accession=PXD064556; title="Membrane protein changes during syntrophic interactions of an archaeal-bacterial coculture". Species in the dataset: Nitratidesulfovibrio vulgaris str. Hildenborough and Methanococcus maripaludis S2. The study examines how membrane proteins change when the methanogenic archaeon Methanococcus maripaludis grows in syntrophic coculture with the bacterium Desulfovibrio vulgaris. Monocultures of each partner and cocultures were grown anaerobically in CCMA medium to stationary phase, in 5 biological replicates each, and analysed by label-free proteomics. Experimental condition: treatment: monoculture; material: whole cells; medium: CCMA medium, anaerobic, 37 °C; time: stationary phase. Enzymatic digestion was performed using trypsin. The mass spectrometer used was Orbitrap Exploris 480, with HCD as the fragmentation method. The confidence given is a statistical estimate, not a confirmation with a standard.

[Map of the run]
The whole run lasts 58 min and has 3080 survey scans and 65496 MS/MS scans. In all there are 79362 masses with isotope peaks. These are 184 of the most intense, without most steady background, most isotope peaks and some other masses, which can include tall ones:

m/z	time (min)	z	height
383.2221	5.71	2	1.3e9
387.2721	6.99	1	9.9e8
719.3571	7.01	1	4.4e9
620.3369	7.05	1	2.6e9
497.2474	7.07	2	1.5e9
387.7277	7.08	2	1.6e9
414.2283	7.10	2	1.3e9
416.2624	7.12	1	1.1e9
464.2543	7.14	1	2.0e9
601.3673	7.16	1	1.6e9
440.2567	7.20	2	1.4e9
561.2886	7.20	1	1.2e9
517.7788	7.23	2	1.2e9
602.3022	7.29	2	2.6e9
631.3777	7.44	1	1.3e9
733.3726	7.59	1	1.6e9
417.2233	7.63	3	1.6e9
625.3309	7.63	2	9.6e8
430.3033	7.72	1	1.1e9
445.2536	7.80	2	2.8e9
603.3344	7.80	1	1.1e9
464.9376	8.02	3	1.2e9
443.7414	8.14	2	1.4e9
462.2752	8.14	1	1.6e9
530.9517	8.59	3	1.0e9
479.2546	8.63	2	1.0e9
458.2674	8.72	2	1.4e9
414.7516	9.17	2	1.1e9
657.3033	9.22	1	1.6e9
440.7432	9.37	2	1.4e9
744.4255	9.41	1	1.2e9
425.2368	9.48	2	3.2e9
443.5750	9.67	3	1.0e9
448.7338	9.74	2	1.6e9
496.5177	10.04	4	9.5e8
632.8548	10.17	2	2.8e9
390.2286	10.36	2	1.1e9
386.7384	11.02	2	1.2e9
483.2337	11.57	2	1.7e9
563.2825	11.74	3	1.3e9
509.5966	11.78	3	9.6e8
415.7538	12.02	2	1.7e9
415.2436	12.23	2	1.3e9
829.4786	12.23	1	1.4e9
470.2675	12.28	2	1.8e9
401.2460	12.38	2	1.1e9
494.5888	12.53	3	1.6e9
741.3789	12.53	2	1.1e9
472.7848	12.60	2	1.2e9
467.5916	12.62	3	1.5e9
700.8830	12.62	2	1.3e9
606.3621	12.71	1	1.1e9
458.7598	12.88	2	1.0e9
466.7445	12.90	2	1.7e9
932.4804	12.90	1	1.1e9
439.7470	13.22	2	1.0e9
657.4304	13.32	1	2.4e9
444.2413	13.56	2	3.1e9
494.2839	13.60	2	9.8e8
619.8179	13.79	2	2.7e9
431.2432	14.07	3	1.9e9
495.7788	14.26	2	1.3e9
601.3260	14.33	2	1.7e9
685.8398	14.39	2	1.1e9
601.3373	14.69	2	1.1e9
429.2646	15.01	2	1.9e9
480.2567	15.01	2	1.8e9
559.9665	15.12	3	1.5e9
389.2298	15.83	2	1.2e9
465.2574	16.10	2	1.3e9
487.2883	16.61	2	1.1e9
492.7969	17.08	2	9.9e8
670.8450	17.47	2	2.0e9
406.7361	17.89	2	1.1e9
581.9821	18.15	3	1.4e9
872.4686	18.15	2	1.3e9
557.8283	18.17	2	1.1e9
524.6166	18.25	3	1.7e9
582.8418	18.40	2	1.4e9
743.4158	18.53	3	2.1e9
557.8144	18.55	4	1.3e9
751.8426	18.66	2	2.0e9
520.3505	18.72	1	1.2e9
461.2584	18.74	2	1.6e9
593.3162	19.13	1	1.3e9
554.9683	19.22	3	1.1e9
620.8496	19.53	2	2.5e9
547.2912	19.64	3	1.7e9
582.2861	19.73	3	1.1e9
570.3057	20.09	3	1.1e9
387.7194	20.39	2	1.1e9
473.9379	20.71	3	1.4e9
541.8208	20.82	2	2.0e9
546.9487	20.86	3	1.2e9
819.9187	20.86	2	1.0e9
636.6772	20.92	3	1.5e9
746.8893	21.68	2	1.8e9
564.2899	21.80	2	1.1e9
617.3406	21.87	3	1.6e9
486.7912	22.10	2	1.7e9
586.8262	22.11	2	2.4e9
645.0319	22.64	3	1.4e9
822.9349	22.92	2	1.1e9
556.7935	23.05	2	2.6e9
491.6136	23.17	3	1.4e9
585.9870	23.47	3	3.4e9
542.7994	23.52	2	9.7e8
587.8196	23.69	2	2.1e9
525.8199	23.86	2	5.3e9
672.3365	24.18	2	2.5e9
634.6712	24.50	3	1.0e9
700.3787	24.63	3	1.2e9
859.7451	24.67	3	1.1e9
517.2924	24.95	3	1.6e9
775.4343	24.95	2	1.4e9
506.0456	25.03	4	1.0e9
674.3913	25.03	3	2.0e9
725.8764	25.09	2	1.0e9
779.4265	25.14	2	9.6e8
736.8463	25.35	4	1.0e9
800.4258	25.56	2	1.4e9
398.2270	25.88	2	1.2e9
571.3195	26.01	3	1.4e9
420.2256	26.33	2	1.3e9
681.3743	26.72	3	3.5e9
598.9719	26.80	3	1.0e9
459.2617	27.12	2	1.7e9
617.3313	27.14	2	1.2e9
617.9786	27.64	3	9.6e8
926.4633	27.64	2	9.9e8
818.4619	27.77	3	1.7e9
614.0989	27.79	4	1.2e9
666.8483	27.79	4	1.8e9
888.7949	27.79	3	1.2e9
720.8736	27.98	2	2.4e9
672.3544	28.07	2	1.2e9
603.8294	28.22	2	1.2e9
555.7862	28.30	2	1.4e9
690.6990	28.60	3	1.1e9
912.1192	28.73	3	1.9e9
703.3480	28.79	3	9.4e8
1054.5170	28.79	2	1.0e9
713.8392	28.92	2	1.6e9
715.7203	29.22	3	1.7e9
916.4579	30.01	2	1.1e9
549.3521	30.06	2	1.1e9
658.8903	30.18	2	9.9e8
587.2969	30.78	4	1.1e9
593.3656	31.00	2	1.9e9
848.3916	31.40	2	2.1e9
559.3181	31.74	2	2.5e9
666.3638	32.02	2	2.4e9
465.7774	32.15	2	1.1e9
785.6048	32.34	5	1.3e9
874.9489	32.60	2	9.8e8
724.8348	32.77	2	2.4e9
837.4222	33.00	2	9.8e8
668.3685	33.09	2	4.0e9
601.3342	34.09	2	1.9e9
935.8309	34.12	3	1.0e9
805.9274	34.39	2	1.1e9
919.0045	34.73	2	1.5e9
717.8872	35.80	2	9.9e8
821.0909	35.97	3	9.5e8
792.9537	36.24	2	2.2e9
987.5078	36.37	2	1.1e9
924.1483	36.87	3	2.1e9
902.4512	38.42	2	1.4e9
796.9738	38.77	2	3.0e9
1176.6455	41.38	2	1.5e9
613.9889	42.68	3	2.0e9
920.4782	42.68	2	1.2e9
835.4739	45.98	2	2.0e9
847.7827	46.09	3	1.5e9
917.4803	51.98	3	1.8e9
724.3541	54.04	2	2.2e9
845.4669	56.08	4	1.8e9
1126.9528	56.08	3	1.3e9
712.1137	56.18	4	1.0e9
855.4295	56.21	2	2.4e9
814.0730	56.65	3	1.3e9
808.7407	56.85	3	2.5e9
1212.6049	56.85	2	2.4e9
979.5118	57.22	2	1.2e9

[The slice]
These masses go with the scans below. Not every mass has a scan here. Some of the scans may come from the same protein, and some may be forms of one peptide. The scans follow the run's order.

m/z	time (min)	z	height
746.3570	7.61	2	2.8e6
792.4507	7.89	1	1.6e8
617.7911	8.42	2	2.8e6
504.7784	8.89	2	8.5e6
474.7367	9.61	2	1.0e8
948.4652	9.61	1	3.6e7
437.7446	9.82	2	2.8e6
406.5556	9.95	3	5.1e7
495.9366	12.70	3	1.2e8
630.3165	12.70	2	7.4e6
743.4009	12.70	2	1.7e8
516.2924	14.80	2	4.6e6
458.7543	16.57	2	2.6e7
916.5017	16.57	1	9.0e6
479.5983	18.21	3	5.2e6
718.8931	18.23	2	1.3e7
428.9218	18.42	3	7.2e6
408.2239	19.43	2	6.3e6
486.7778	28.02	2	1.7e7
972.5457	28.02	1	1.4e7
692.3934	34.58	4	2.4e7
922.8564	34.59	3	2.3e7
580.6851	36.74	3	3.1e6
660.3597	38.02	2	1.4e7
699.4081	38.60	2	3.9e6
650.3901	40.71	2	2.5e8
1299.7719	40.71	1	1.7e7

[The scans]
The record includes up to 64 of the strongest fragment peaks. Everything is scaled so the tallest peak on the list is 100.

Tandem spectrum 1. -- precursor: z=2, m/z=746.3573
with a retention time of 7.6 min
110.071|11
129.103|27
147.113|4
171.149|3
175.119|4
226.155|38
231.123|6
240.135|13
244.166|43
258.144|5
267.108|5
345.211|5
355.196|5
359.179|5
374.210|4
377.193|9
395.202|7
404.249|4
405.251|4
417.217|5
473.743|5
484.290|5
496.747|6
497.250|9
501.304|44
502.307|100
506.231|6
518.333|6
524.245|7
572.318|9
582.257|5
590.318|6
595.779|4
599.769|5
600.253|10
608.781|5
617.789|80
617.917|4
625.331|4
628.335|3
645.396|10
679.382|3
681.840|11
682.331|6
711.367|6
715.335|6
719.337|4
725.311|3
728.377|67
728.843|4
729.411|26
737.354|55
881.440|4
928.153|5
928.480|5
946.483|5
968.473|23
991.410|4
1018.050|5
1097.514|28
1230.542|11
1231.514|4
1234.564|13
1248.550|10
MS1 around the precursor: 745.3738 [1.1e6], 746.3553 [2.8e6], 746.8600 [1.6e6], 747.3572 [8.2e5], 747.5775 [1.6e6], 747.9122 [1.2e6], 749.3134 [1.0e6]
Assignments:
mz,ion
147.11,y1
244.17,y2
345.21,y3
881.44,y8
968.47,y9
1097.51,y10
1234.56,y11
617.79,y11^2
681.84,y12^2
258.14,b2
395.20,b3
524.25,b4
725.31,b6
1248.55,b11
129.10,y1-18
226.16,y2-18
608.78,y11-18^2
240.14,b2-18
377.19,b3-18
506.23,b4-18
1230.54,b11-18
1231.51,b11-17
737.35,precursor-18^2
267.11,int HE
110.07,immonium H
Best hit: EKHESNSFSTTPK - almost certain, 99%

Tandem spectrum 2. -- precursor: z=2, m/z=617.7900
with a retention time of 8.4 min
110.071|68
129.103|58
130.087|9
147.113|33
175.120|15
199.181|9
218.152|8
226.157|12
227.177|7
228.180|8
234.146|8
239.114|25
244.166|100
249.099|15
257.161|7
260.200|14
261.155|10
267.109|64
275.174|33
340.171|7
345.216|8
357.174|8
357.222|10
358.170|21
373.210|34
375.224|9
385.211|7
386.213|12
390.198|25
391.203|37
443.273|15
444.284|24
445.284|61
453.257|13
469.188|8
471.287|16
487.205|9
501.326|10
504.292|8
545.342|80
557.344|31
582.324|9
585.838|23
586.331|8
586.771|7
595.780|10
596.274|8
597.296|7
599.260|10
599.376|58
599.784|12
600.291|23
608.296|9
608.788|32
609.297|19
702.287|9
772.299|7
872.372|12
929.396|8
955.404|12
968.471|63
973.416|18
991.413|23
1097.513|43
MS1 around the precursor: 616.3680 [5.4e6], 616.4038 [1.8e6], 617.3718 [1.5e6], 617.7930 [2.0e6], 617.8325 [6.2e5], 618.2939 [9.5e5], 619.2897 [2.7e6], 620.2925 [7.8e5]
Against scan 1, the neutral mass is about 257.13 Da lighter. Shared peaks include that scan's y1, y2, y3, y9 and y10. Moved by the same mass: that scan's b4 to 267.11 (b2 here), b11 to 991.41 (b9 here).
Assignments:
mz,ion
147.11,y1
244.17,y2
345.22,y3
968.47,y9
1097.51,y10
267.11,b2
702.29,b6
991.41,b9
129.10,y1-18
130.09,y1-17
226.16,y2-18
249.10,b2-18
487.21,b9-18^2
239.11,a2
608.79,precursor-18^2
110.07,immonium H
Best hit: HESNSFSTTPK - almost certain, 99%

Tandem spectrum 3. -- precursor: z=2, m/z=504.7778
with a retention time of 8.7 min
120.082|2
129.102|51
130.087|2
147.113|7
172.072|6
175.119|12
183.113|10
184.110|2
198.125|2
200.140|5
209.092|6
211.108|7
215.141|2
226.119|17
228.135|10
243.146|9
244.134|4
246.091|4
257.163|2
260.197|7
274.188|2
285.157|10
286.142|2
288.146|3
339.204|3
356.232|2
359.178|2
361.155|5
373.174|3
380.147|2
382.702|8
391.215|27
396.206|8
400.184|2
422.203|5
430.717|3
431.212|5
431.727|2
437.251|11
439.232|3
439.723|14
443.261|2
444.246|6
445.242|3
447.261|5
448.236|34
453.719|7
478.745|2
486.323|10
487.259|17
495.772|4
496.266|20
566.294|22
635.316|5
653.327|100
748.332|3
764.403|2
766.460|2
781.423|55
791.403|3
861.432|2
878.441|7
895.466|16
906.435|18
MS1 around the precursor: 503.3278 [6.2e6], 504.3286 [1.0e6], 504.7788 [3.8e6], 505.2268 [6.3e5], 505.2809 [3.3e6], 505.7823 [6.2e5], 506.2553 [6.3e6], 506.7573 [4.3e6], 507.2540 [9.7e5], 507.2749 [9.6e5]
Assignments:
mz,ion
175.12,y1
274.19,y2
437.25,y3
566.29,y4
653.33,y5
781.42,y6
391.22,y6^2
895.47,y7
448.24,y7^2
228.14,b2
356.23,b3
443.26,b4
257.16,y2-17
635.32,y5-18
382.70,y6-17^2
878.44,y7-17
439.23,y7-18^2
439.72,y7-17^2
211.11,b2-17
339.20,b3-17
200.14,a2
495.77,precursor-18^2
496.27,precursor-17^2
243.15,int NK
380.15,int SEY
Best hit: LNKSEYVR - almost certain, 99%

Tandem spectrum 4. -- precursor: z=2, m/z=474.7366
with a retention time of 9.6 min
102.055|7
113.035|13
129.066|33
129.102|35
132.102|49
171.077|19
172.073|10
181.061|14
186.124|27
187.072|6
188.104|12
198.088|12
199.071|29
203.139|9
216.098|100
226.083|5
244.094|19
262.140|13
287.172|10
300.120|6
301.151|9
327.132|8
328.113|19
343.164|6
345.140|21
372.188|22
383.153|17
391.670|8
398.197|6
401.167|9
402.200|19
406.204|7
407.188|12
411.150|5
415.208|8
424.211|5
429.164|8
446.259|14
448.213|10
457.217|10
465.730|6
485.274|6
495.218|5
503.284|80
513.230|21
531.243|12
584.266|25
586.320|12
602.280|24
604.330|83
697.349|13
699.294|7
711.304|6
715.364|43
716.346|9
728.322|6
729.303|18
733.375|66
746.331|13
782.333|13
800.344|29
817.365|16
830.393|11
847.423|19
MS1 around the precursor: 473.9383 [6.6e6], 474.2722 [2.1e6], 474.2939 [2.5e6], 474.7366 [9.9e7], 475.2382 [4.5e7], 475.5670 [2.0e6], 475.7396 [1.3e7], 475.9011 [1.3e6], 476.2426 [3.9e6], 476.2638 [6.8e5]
Assignments:
mz,ion
132.10,y1
203.14,y2
446.26,y4
503.28,y5
604.33,y6
733.38,y7
847.42,y8
424.21,y8^2
216.10,b2
345.14,b3
746.33,b7
817.37,b8
485.27,y5-18
586.32,y6-18
715.36,y7-18
716.35,y7-17
830.39,y8-17
415.21,y8-18^2
198.09,b2-18
199.07,b2-17
327.13,b3-18
328.11,b3-17
429.16,b4-17
728.32,b7-18
729.30,b7-17
800.34,b8-17
188.10,a2
465.73,precursor-18^2
186.12,int GK
187.07,int DA
226.08,int NE-18
244.09,int NE
287.17,int TGK
301.15,int GKD
372.19,int GKDA
402.20,int TGKD
102.06,immonium E
Best hit: TNETGKDAI - almost certain, 99%

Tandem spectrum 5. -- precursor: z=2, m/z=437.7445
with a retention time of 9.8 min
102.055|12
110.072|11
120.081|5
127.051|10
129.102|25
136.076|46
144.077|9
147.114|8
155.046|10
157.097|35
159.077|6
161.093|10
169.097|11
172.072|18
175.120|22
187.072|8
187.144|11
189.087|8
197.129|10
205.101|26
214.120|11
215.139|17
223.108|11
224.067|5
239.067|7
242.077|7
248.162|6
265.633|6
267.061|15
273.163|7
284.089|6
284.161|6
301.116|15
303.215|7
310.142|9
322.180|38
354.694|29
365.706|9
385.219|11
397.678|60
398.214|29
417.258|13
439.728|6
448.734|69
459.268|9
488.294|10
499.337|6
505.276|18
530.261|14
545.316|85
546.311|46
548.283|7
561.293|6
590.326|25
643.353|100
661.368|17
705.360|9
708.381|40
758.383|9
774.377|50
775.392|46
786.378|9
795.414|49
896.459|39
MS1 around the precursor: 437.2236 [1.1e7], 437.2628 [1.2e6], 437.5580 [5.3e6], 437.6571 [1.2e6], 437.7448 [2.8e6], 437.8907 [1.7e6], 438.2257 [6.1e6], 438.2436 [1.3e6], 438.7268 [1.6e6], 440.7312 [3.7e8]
Assignments:
mz,ion
147.11,y1
248.16,y2
385.22,y3
548.28,y4
661.37,y5
214.12,b2
129.10,y1-18
643.35,y5-18
322.18,y5-18^2
758.38,y6-17
110.07,immonium H
136.08,immonium Y
Best hit: VNLYHTK - about even, 60%

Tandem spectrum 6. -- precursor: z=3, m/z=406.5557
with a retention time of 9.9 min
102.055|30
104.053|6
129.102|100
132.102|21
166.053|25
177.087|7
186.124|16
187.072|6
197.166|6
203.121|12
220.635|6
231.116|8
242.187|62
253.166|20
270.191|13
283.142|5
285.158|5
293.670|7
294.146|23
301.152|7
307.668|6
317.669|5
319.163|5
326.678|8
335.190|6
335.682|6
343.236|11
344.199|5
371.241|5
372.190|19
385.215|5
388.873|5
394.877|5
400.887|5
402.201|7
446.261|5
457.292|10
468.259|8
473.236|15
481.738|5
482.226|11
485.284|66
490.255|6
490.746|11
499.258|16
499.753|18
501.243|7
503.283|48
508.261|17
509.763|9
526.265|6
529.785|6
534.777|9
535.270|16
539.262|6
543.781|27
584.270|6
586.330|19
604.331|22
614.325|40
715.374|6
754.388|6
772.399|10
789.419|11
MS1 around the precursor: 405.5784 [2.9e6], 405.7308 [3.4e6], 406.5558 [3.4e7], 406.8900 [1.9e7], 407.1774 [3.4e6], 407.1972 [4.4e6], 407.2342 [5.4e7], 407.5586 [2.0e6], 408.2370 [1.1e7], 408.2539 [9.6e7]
Compared with scan 4, this peptide measures about 269.19 Da heavier. Recurring here: that scan's y1, y4, y5 and y6. Moved by the same mass: scan 4's b2 to 485.28 (b4 here), b3 to 614.33 (b5 here).
Assignments:
mz,ion
132.10,y1
446.26,y4
503.28,y5
604.33,y6
283.14,y8^3
270.19,b2
371.24,b3
186.12,b3^2
485.28,b4
614.33,b5
307.67,b5^2
715.37,b6
772.40,b7
508.26,b9^2
543.78,b10^2
253.17,b2-17
468.26,b4-17
754.39,b7-18
499.26,b9-18^2
499.75,b9-17^2
534.78,b10-18^2
535.27,b10-17^2
457.29,a4
586.33,a5
187.07,int DA
301.15,int GKD
372.19,int GKDA
402.20,int TGKD
501.24,int RTNE
102.06,immonium E
Best hit: IRTNETGKDAI - almost certain, 99%

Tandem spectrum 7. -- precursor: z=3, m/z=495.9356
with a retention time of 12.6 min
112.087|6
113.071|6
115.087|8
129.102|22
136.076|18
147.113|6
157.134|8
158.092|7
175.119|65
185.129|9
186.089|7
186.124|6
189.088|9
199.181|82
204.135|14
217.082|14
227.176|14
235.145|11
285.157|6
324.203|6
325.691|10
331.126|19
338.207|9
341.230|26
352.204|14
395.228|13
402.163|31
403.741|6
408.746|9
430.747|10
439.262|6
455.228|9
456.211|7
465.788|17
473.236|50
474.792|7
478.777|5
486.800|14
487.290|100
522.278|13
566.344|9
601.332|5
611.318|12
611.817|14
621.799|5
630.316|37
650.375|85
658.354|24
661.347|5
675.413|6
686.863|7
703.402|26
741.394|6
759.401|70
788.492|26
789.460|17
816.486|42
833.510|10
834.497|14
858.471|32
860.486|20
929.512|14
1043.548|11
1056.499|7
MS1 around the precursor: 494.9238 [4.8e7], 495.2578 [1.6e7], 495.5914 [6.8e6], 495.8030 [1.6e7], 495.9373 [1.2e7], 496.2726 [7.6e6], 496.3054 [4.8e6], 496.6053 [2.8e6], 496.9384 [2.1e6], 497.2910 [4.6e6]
Assignments:
mz,ion
147.11,y1
204.14,y2
473.24,y5
601.33,y6
658.35,y7
759.40,y8
858.47,y9
929.51,y10
1043.55,y11
522.28,y11^2
630.32,y13^2
686.86,y14^2
227.18,b2
129.10,y1-18
186.12,y2-18
455.23,y5-18
456.21,y5-17
741.39,y8-18
621.80,y13-17^2
661.35,b14-18^2
199.18,a2
285.16,int NAV
331.13,int SEN
402.16,int SENA
Best hit: LISENAVTGKPGDGK - about even, 50%; else IISENAVTGKPGDGK - about even, 50%

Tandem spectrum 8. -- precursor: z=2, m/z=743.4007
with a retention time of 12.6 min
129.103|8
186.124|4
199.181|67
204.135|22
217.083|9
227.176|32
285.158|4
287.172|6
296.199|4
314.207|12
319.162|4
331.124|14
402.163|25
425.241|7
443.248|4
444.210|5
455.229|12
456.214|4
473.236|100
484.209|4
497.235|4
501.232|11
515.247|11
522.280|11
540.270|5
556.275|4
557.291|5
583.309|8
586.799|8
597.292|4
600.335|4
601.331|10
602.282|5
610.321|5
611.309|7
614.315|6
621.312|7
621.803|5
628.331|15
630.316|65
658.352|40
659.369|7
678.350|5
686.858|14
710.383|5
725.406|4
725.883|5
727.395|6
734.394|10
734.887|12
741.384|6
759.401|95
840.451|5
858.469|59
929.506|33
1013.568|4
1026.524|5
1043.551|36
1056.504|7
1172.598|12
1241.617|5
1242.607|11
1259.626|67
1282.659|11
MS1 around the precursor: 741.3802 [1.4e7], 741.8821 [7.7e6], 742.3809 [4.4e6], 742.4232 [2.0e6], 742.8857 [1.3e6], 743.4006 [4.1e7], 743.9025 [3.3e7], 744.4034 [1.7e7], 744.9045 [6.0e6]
Assignments:
mz,ion
204.14,y2
319.16,y3
473.24,y5
601.33,y6
658.35,y7
759.40,y8
858.47,y9
929.51,y10
1043.55,y11
522.28,y11^2
1172.60,y12
586.80,y12^2
1259.63,y13
630.32,y13^2
686.86,y14^2
227.18,b2
314.21,b3
443.25,b4
557.29,b5
628.33,b6
727.40,b7
1013.57,b10
1282.66,b13
129.10,y1-18
186.12,y2-18
455.23,y5-18
456.21,y5-17
741.38,y8-18
840.45,y9-18
1026.52,y11-17
1241.62,y13-18
1242.61,y13-17
621.31,y13-18^2
621.80,y13-17^2
678.35,y14-17^2
296.20,b3-18
425.24,b4-18
540.27,b5-17
610.32,b6-18
611.31,b6-17
199.18,a2
600.34,a6
734.39,precursor-18^2
734.89,precursor-17^2
217.08,int SE
285.16,int NAV
287.17,int TGK
331.12,int SEN
402.16,int SENA
444.21,int ISEN
Best hit: LISENAVTGKPGDGK - about even, 50%; else IISENAVTGKPGDGK - about even, 50%

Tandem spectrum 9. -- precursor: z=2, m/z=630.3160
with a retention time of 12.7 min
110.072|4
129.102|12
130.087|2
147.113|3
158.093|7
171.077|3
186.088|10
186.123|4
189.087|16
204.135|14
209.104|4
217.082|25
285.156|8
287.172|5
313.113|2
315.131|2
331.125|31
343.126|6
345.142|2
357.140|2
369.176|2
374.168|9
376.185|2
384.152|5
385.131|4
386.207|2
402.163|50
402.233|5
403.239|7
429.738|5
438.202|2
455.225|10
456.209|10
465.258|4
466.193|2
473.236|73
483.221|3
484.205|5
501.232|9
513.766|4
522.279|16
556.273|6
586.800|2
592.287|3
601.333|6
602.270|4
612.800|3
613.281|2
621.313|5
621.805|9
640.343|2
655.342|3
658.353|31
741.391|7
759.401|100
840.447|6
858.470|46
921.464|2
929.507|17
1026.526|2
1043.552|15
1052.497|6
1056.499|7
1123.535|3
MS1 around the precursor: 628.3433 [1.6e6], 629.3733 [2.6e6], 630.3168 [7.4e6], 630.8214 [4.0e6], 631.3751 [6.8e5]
Assignments:
mz,ion
147.11,y1
204.14,y2
376.19,y4
473.24,y5
601.33,y6
658.35,y7
759.40,y8
858.47,y9
429.74,y9^2
929.51,y10
465.26,y10^2
1043.55,y11
522.28,y11^2
586.80,y12^2
217.08,b2
331.13,b3
402.16,b4
501.23,b5
1056.50,b11
129.10,y1-18
130.09,y1-17
186.12,y2-18
455.23,y5-18
456.21,y5-17
640.34,y7-18
741.39,y8-18
1026.53,y11-17
513.77,y11-17^2
313.11,b3-18
384.15,b4-18
483.22,b5-18
484.21,b5-17
189.09,a2
374.17,a4
621.31,precursor-18^2
621.81,precursor-17^2
158.09,int NA-28
186.09,int NA
285.16,int NAV
287.17,int TGK
315.13,int ENA
386.21,int NAVT
Best hit: SENAVTGKPGDGK - almost certain, 99%

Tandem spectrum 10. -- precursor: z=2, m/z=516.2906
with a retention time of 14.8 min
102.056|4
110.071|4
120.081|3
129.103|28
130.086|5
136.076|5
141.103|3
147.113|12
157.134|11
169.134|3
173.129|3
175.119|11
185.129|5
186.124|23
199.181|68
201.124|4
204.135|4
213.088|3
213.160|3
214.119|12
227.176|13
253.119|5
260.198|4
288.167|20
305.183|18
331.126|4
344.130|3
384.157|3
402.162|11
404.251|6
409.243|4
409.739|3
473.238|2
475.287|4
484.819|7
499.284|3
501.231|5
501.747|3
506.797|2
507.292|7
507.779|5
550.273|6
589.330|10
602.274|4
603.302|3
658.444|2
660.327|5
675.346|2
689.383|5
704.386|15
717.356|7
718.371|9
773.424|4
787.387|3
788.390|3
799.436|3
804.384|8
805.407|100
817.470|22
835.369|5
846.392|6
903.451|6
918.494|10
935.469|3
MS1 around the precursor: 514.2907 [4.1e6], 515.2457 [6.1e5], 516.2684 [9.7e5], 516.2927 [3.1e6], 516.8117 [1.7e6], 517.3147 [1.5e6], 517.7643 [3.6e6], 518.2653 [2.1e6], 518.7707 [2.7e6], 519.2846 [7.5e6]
Assignments:
mz,ion
147.11,y1
204.14,y2
305.18,y3
404.25,y4
475.29,y5
589.33,y6
718.37,y7
805.41,y8
918.49,y9
227.18,b2
129.10,y1-18
130.09,y1-17
186.12,y2-18
787.39,y8-18
788.39,y8-17
199.18,a2
507.29,precursor-18^2
507.78,precursor-17^2
173.13,int IS-28
201.12,int IS
331.13,int SEN
402.16,int SENA
102.06,immonium E
Best hit: LISENAVTGK - about even, 50%; else IISENAVTGK - about even, 50%

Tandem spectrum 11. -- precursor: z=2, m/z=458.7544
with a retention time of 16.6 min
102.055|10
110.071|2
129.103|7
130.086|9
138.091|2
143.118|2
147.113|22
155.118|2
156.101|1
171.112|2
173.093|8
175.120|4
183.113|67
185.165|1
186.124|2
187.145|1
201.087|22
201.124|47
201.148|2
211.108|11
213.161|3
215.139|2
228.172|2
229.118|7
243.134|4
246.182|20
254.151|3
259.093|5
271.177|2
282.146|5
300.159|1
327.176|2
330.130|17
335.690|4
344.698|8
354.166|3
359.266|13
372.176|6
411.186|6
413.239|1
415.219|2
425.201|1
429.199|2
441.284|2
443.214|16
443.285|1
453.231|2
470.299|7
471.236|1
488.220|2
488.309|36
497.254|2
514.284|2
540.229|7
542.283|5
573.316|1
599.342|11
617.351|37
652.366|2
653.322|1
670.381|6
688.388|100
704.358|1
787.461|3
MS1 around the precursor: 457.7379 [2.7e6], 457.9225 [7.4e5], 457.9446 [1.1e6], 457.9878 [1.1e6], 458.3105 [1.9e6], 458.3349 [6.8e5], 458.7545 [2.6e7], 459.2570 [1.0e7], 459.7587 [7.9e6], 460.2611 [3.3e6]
Assignments:
mz,ion
147.11,y1
246.18,y2
359.27,y3
488.31,y4
617.35,y5
688.39,y6
344.70,y6^2
787.46,y7
229.12,b2
300.16,b3
429.20,b4
129.10,y1-18
130.09,y1-17
228.17,y2-18
470.30,y4-18
599.34,y5-18
670.38,y6-18
335.69,y6-18^2
211.11,b2-18
282.15,b3-18
411.19,b4-18
540.23,b5-18
653.32,b6-18
102.06,a1
201.12,a2
143.12,int VA-28
171.11,int VA
173.09,int AE-28
185.17,int LV-28
201.09,int AE
213.16,int LV
215.14,int EL-28
243.13,int EL
259.09,int EE
330.13,int AEE
354.17,int EEL-18
372.18,int EEL
443.21,int AEEL
Best hit: EVAEELVK - almost certain, 99%

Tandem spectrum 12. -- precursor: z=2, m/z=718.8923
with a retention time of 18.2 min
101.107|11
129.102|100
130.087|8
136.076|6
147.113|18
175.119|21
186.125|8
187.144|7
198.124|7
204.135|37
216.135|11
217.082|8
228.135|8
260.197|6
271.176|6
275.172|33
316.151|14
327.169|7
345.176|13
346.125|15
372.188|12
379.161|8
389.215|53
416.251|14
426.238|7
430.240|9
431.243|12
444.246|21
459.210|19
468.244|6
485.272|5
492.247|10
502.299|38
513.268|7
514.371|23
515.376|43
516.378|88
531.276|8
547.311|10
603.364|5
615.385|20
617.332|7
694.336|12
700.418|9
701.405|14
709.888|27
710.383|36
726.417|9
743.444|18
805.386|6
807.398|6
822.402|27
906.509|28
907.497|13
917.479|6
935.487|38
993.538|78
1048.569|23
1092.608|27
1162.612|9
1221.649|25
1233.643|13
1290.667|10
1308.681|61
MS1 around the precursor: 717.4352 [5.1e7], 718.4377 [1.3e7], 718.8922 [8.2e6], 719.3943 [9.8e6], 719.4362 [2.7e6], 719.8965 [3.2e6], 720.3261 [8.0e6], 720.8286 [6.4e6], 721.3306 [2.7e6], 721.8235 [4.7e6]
Assignments:
mz,ion
147.11,y1
204.14,y2
275.17,y3
389.22,y4
502.30,y5
615.39,y6
743.44,y7
906.51,y8
993.54,y9
1092.61,y10
1221.65,y11
1308.68,y12
216.14,b2
345.18,b3
444.25,b4
531.28,b5
694.34,b6
822.40,b7
935.49,b8
468.24,b8^2
1048.57,b9
1162.61,b10
1233.64,b11
617.33,b11^2
1290.67,b12
129.10,y1-18
130.09,y1-17
186.13,y2-18
372.19,y4-17
485.27,y5-17
726.42,y7-17
198.12,b2-18
327.17,b3-18
426.24,b4-18
513.27,b5-18
917.48,b8-18
101.11,a1
416.25,a4
709.89,precursor-18^2
710.38,precursor-17^2
217.08,int SE
228.14,int IN
316.15,int SEV
379.16,int SYQ
492.25,int SYQI
136.08,immonium Y
Best hit: KSEVSYQIINAGK - almost certain, 99%

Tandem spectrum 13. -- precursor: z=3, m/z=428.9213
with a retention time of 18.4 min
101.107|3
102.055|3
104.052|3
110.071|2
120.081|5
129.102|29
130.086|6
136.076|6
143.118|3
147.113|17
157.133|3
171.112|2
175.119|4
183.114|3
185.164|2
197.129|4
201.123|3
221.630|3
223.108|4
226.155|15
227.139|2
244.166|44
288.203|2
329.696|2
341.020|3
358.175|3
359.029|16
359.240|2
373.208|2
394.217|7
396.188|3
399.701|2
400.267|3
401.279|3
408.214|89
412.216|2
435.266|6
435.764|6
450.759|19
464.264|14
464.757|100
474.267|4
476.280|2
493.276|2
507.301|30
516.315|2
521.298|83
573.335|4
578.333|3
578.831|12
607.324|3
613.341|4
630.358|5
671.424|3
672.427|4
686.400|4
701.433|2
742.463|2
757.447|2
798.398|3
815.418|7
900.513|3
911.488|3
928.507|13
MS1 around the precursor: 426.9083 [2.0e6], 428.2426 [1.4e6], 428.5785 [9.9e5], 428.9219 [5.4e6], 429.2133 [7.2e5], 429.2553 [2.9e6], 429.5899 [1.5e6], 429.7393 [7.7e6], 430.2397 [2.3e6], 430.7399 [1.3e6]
Assignments:
mz,ion
147.11,y1
244.17,y2
221.63,b3^2
815.42,b6
408.21,b6^2
928.51,b7
464.76,b7^2
521.30,b8^2
129.10,y1-18
130.09,y1-17
226.16,y2-18
227.14,y2-17
798.40,b6-17
399.70,b6-17^2
900.51,a7
101.11,immonium K
102.06,immonium E
104.05,immonium M
Best hit: RREMIEIIPK - almost certain, 99%

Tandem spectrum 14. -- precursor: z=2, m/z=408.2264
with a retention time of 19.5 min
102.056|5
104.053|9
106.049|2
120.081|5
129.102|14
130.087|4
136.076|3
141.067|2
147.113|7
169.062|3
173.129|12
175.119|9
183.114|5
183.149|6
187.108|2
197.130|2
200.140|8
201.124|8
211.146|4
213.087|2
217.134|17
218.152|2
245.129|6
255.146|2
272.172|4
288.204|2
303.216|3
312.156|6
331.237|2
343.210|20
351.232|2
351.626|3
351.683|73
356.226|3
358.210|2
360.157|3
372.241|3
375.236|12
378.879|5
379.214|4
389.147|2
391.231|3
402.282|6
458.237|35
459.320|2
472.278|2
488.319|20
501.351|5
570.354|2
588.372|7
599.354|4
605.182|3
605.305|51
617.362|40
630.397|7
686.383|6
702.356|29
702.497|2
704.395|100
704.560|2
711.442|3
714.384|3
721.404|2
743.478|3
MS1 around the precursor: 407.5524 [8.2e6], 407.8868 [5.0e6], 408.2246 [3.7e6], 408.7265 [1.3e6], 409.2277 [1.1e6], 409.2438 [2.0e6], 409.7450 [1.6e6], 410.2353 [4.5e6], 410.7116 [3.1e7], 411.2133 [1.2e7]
Assignments:
mz,ion
175.12,y1
272.17,y2
343.21,y3
458.24,y4
605.31,y5
702.36,y6
351.68,y6^2
211.15,b2
358.21,b3
255.15,y2-17
183.15,a2
360.16,int PFD
120.08,immonium F
Best hit: IPFDAPR - almost certain, 99%

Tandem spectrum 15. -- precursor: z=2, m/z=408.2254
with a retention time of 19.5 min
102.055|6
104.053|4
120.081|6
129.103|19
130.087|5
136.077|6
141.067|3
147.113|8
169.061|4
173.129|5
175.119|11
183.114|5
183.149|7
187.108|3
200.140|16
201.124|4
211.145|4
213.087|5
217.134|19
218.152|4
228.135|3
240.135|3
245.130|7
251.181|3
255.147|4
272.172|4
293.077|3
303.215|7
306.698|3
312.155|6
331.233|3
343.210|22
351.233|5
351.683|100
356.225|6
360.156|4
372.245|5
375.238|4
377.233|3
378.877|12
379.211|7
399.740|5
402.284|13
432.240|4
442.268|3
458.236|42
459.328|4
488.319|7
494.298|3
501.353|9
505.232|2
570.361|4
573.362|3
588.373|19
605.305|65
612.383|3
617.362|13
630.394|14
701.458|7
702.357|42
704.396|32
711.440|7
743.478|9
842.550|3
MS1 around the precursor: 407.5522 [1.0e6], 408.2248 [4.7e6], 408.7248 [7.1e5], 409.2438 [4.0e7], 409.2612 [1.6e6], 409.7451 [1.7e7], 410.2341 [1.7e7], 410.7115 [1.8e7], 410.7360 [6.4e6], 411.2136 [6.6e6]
The same precursor as scan 14 and at about the same time. Shared peaks include that scan's b2, y1, y2, y3, y4, y5, y6 and y6^2.
Assignments:
mz,ion
175.12,y1
272.17,y2
343.21,y3
458.24,y4
605.31,y5
702.36,y6
351.68,y6^2
211.15,b2
255.15,y2-17
183.15,a2
217.13,int PF-28
245.13,int PF
360.16,int PFD
120.08,immonium F
Best hit: IPFDAPR - almost certain, 99%

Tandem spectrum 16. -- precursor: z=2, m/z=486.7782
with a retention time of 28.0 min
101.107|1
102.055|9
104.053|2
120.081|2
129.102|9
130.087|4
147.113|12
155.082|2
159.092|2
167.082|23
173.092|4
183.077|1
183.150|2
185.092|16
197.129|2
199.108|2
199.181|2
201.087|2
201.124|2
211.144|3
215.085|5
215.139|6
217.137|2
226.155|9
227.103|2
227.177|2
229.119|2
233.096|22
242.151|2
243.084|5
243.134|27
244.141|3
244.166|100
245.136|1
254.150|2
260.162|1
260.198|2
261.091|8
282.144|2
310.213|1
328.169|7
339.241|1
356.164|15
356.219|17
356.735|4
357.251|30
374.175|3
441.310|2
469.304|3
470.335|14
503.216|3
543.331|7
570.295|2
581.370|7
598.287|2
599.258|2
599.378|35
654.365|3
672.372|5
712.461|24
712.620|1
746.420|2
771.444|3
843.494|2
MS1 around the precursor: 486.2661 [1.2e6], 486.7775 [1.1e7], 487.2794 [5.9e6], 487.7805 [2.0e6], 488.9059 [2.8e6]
Relative to scan 13, this peptide measures about 312.20 Da lighter. Shared peaks include that scan's y1 and y2. Moved by the same mass: that scan's b6 to 503.22 (b4 here).
Assignments:
mz,ion
147.11,y1
244.17,y2
357.25,y3
470.34,y4
599.38,y5
712.46,y6
356.74,y6^2
261.09,b2
374.18,b3
503.22,b4
129.10,y1-18
130.09,y1-17
226.16,y2-18
339.24,y3-18
581.37,y5-18
356.16,b3-18
598.29,b5-18
102.06,a1
233.10,a2
183.15,int IP-28
199.18,int II-28
211.14,int IP
215.14,int IE-28
227.18,int II
243.13,int IE
356.22,int IEI
469.30,int IEII
101.11,immonium K
104.05,immonium M
Best hit: EMIEIIPK - almost certain, 99%

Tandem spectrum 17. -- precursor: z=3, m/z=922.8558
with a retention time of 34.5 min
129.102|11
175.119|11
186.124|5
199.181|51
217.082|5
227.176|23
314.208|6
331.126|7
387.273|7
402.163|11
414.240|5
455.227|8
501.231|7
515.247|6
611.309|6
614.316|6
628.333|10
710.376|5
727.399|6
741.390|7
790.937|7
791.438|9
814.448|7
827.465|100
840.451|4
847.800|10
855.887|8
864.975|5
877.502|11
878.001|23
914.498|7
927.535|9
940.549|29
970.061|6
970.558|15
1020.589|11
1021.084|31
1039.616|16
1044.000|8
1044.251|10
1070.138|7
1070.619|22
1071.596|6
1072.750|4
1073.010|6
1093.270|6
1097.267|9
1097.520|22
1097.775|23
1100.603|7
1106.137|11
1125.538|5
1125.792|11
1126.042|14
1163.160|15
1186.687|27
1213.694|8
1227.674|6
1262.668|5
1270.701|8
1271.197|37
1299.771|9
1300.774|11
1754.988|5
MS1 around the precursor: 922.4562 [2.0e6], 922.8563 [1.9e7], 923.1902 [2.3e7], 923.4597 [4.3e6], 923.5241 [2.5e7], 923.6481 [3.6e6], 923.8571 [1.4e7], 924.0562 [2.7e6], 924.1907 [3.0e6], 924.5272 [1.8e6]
Assignments:
mz,ion
175.12,y1
387.27,y3
827.47,y7
414.24,y7^2
940.55,y8
1039.62,y9
1186.69,y10
1299.77,y11
877.50,y16^2
970.06,y18^2
1020.59,y19^2
1270.70,y24^2
227.18,b2
314.21,b3
628.33,b6
727.40,b7
790.94,b16^2
970.56,b19^2
614.32,y5-17
611.31,b6-17
710.38,b7-17
199.18,a2
186.12,int GK
217.08,int SE
331.13,int SEN
402.16,int SENA
455.23,int PGDGK
791.44,b16^2 13C
878.00,y16^2 13C
1300.77,y11 13C
Best hit: LISENAVTGKPGDGKIFVIPVEDVIR - almost certain, 99%

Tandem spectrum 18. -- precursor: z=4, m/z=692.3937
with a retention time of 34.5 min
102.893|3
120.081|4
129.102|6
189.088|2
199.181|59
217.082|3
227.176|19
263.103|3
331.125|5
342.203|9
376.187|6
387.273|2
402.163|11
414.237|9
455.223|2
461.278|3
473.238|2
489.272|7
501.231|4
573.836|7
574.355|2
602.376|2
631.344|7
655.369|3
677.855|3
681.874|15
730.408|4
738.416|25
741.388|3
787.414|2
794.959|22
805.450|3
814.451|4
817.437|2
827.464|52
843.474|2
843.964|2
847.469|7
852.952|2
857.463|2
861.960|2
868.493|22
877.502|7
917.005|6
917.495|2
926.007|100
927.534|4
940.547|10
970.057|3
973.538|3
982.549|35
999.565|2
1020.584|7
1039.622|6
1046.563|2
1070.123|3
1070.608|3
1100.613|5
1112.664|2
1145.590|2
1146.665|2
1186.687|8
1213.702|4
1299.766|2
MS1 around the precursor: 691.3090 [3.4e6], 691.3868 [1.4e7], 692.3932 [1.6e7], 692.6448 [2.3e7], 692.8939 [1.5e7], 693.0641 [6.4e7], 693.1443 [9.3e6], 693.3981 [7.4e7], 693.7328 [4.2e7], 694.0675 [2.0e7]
The same neutral mass as scan 17, in a different charge state and at about the same time. The peaks in common include scan 17's y7^2, y8, y9, y10, y11, y16^2, y18^2 and y19^2.
Assignments:
mz,ion
387.27,y3
631.34,y5
730.41,y6
827.46,y7
414.24,y7^2
940.55,y8
1039.62,y9
1186.69,y10
1299.77,y11
877.50,y16^2
970.06,y18^2
1020.58,y19^2
1070.12,y20^2
847.47,y24^3
227.18,b2
868.49,y16-18^2
199.18,a2
189.09,int SE-28
217.08,int SE
331.13,int SEN
402.16,int SENA
120.08,immonium F
Best hit: LISENAVTGKPGDGKIFVIPVEDVIR - almost certain, 99%
Likely also present: ILDFLITDGRKPFTEIAK, 3+, precursor 693.06. Ions: b3 342.20, b4 489.27, y7 805.45, y10 1146.67

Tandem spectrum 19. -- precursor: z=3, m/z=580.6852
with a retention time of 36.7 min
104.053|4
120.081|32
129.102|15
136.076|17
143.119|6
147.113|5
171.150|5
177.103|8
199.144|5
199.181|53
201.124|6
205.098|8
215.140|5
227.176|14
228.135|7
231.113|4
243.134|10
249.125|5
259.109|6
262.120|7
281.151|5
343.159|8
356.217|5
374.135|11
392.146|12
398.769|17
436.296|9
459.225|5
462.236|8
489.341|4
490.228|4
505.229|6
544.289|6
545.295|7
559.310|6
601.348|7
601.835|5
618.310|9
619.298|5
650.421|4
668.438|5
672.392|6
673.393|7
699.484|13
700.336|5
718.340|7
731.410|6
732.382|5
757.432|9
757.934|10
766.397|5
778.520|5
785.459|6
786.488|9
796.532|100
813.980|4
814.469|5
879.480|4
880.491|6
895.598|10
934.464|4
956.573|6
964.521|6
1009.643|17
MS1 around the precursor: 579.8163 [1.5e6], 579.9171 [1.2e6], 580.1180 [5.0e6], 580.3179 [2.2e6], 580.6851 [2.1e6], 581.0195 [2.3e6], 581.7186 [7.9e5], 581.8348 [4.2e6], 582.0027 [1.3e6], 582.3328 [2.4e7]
Assignments:
mz,ion
147.11,y1
489.34,y4
699.48,y6
796.53,y7
398.77,y7^2
895.60,y8
1009.64,y9
757.43,y13^2
813.98,y14^2
227.18,b2
356.22,b3
618.31,b5
731.41,b6
129.10,y1-18
778.52,y7-18
199.18,a2
215.14,int TL
228.14,int IN
243.13,int IE
374.14,int EFD-18
392.15,int EFD
436.30,int PPLK
490.23,int FDIN
505.23,int IEFD
650.42,int PPLKTL
120.08,immonium F
757.93,y13^2 13C
Best hit: IIEFDINVPPLKTLK - almost certain, 99%

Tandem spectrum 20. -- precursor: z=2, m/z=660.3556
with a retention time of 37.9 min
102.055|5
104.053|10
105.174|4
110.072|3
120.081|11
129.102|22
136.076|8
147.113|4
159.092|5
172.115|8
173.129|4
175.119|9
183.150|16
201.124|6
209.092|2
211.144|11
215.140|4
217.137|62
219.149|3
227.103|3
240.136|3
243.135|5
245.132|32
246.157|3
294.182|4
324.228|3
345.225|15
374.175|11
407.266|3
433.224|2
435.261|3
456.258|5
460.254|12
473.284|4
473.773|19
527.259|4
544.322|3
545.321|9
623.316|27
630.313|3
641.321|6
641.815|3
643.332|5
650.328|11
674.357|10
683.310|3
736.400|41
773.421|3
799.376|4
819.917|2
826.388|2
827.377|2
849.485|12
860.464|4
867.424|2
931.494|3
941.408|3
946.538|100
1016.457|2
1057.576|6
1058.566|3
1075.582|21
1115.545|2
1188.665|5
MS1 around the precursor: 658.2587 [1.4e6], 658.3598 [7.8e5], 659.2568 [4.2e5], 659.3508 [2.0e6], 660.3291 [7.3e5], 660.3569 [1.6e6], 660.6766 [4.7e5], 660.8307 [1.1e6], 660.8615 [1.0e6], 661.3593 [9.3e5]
Assignments:
mz,ion
175.12,y1
345.23,y3
460.25,y4
623.32,y5
736.40,y6
849.49,y7
946.54,y8
473.77,y8^2
1075.58,y9
1188.67,y10
245.13,b2
374.18,b3
860.46,b7
1057.58,y9-18
217.14,a2
183.15,int PI-28
209.09,int EP-18
211.14,int PI
215.14,int LE-28
227.10,int EP
243.14,int LE
324.23,int PIL
102.06,immonium E
104.05,immonium M
136.08,immonium Y
Best hit: MLEPILYDIGR - almost certain, 99%

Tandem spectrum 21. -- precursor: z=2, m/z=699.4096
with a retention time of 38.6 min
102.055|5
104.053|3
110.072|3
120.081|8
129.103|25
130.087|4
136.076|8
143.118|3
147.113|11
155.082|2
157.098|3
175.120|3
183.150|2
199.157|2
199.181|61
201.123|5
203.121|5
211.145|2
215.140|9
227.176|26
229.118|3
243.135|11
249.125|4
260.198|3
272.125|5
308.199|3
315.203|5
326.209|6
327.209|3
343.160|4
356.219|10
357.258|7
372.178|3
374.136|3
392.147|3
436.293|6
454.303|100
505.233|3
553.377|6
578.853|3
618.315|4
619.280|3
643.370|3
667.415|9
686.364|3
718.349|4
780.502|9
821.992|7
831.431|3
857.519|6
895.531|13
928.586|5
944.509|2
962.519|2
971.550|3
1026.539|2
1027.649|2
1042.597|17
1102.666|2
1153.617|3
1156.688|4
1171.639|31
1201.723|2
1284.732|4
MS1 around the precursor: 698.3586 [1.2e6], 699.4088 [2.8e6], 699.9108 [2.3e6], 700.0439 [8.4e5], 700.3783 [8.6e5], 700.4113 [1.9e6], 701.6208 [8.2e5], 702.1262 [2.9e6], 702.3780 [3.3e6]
Against scan 19, the neutral mass is about 342.23 Da lighter. The peaks in common include scan 19's b2, b3, b5 and y1. Shifted by that mass: scan 19's y7 to 454.30 (y4 here), y8 to 553.38 (y5 here), y9 to 667.42 (y6 here).
Assignments:
mz,ion
147.11,y1
260.20,y2
454.30,y4
553.38,y5
667.42,y6
780.50,y7
895.53,y8
1042.60,y9
1171.64,y10
1284.73,y11
227.18,b2
356.22,b3
618.32,b5
944.51,b8
129.10,y1-18
130.09,y1-17
436.29,y4-18
199.18,a2
183.15,int PL-28
201.12,int DI-28
211.15,int PL
215.14,int IE-28
229.12,int DI
243.14,int IE
308.20,int PPL
343.16,int DIN
374.14,int EFD-18
392.15,int EFD
505.23,int IEFD
102.06,immonium E
120.08,immonium F
Best hit: IIEFDINVPPLK - almost certain, 99%

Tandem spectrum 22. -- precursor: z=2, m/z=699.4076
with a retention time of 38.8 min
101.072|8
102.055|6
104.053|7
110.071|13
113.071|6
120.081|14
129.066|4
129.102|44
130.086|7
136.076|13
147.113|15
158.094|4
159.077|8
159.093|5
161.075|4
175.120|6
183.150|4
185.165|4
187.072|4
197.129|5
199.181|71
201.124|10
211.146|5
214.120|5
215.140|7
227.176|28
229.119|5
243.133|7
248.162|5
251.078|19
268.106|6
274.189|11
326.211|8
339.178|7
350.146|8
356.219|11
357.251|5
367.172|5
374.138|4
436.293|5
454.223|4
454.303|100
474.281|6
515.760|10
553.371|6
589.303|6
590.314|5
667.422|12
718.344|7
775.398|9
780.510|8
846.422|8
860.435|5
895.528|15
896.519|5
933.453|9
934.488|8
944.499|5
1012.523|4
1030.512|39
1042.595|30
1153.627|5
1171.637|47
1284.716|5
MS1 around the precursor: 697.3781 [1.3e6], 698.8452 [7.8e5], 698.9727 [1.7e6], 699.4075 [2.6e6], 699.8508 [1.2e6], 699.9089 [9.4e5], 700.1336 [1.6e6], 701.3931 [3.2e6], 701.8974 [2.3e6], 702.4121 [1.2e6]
The same precursor as scan 21 and at about the same time. The peaks in common include that scan's y1, y4, y5, y6, y8, y9, y10 and y11.
Assignments:
mz,ion
147.11,y1
357.25,y3
454.30,y4
553.37,y5
667.42,y6
895.53,y8
1042.60,y9
1171.64,y10
1284.72,y11
227.18,b2
356.22,b3
129.10,y1-18
130.09,y1-17
436.29,y4-18
1153.63,y10-18
199.18,a2
183.15,int PL-28
197.13,int VP
201.12,int DI-28
211.15,int PL
214.12,int NV
215.14,int IE-28
229.12,int DI
243.13,int IE
102.06,immonium E
120.08,immonium F
Best hit: IIEFDINVPPLK - almost certain, 99%

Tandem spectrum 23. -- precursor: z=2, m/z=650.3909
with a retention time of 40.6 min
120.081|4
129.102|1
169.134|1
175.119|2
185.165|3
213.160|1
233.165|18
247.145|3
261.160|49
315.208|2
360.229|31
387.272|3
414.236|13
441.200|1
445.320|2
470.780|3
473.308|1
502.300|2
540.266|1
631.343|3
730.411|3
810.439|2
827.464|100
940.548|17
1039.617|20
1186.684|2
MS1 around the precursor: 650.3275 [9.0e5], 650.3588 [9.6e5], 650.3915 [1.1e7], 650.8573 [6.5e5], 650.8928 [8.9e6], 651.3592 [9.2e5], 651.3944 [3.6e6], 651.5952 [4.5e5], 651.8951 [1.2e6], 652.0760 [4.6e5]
Compared with scan 17, the neutral mass is about 1466.78 Da lighter. Shared peaks include scan 17's y1, y3, y7, y7^2, y8, y9 and y10.
Assignments:
mz,ion
175.12,y1
387.27,y3
502.30,y4
631.34,y5
730.41,y6
827.46,y7
414.24,y7^2
940.55,y8
470.78,y8^2
1039.62,y9
1186.68,y10
261.16,b2
360.23,b3
810.44,y7-17
233.17,a2
185.17,int VI-28
213.16,int VI
247.15,int FV
441.20,int PVED
540.27,int PVEDV
120.08,immonium F
Best hit: IFVIPVEDVIR - almost certain, 99%

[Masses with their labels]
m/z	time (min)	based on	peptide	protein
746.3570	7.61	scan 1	EKHESNSFSTTPK	ATP/GTP-binding site motif A (P-loop):PUA domain:Queuine/other tRNA-ribosyltransferase:Uncharacterized domain 2 (Q6LWV9)
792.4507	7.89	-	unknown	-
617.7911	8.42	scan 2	HESNSFSTTPK	ATP/GTP-binding site motif A (P-loop):PUA domain:Queuine/other tRNA-ribosyltransferase:Uncharacterized domain 2 (Q6LWV9)
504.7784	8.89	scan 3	LNKSEYVR	ATP/GTP-binding site motif A (P-loop):PUA domain:Queuine/other tRNA-ribosyltransferase:Uncharacterized domain 2 (Q6LWV9)
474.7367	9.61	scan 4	TNETGKDAI	glnB
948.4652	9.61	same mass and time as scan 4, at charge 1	TNETGKDAI	glnB
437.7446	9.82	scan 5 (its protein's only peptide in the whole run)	VNLYHTK (uncertain)	Nitrogen fixation-related protein (Q6M027), if the peptide is right (rests on one peptide)
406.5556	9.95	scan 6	IRTNETGKDAI	glnB
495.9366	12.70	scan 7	LISENAVTGKPGDGK (I or L uncertain)	glnB
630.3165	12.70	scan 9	SENAVTGKPGDGK	glnB
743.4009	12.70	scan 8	LISENAVTGKPGDGK (I or L uncertain)	glnB
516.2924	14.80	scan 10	LISENAVTGK (I or L uncertain)	glnB
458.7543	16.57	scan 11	EVAEELVK	ATP/GTP-binding site motif A (P-loop):PUA domain:Queuine/other tRNA-ribosyltransferase:Uncharacterized domain 2 (Q6LWV9)
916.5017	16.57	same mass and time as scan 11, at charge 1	EVAEELVK	ATP/GTP-binding site motif A (P-loop):PUA domain:Queuine/other tRNA-ribosyltransferase:Uncharacterized domain 2 (Q6LWV9)
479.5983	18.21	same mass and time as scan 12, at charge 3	KSEVSYQIINAGK	ATP/GTP-binding site motif A (P-loop):PUA domain:Queuine/other tRNA-ribosyltransferase:Uncharacterized domain 2 (Q6LWV9)
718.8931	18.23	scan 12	KSEVSYQIINAGK	ATP/GTP-binding site motif A (P-loop):PUA domain:Queuine/other tRNA-ribosyltransferase:Uncharacterized domain 2 (Q6LWV9)
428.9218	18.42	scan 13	RREMIEIIPK	ATP/GTP-binding site motif A (P-loop):PUA domain:Queuine/other tRNA-ribosyltransferase:Uncharacterized domain 2 (Q6LWV9)
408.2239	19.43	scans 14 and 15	IPFDAPR	ATP/GTP-binding site motif A (P-loop):PUA domain:Queuine/other tRNA-ribosyltransferase:Uncharacterized domain 2 (Q6LWV9)
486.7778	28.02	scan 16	EMIEIIPK	ATP/GTP-binding site motif A (P-loop):PUA domain:Queuine/other tRNA-ribosyltransferase:Uncharacterized domain 2 (Q6LWV9)
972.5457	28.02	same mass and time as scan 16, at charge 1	EMIEIIPK	ATP/GTP-binding site motif A (P-loop):PUA domain:Queuine/other tRNA-ribosyltransferase:Uncharacterized domain 2 (Q6LWV9)
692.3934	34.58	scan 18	LISENAVTGKPGDGKIFVIPVEDVIR	glnB
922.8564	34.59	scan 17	LISENAVTGKPGDGKIFVIPVEDVIR	glnB
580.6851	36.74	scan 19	IIEFDINVPPLKTLK	ATP/GTP-binding site motif A (P-loop):PUA domain:Queuine/other tRNA-ribosyltransferase:Uncharacterized domain 2 (Q6LWV9)
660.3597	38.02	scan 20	MLEPILYDIGR	ATP/GTP-binding site motif A (P-loop):PUA domain:Queuine/other tRNA-ribosyltransferase:Uncharacterized domain 2 (Q6LWV9)
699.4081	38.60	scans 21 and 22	IIEFDINVPPLK	ATP/GTP-binding site motif A (P-loop):PUA domain:Queuine/other tRNA-ribosyltransferase:Uncharacterized domain 2 (Q6LWV9)
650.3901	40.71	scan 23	IFVIPVEDVIR	glnB
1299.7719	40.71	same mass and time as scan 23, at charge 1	IFVIPVEDVIR	glnB

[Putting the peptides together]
- Scans 1, 2, 3, 11, 12, 13, 14, 15, 16, 19, 20, 21 and 22: 11 peptides of ATP/GTP-binding site motif A (P-loop):PUA domain:Queuine/other tRNA-ribosyltransferase:Uncharacterized domain 2 (MMP1595, Q6LWV9). These scans cover residues 1-11, 15-78 and 103-112 of its 538 residues.
- Scans 4, 6, 7, 8, 9, 10, 17, 18 and 23: 7 peptides of Nitrogen regulatory protein P-II (glnB, Q6M151). These scans cover residues 76-112 of its 112 residues.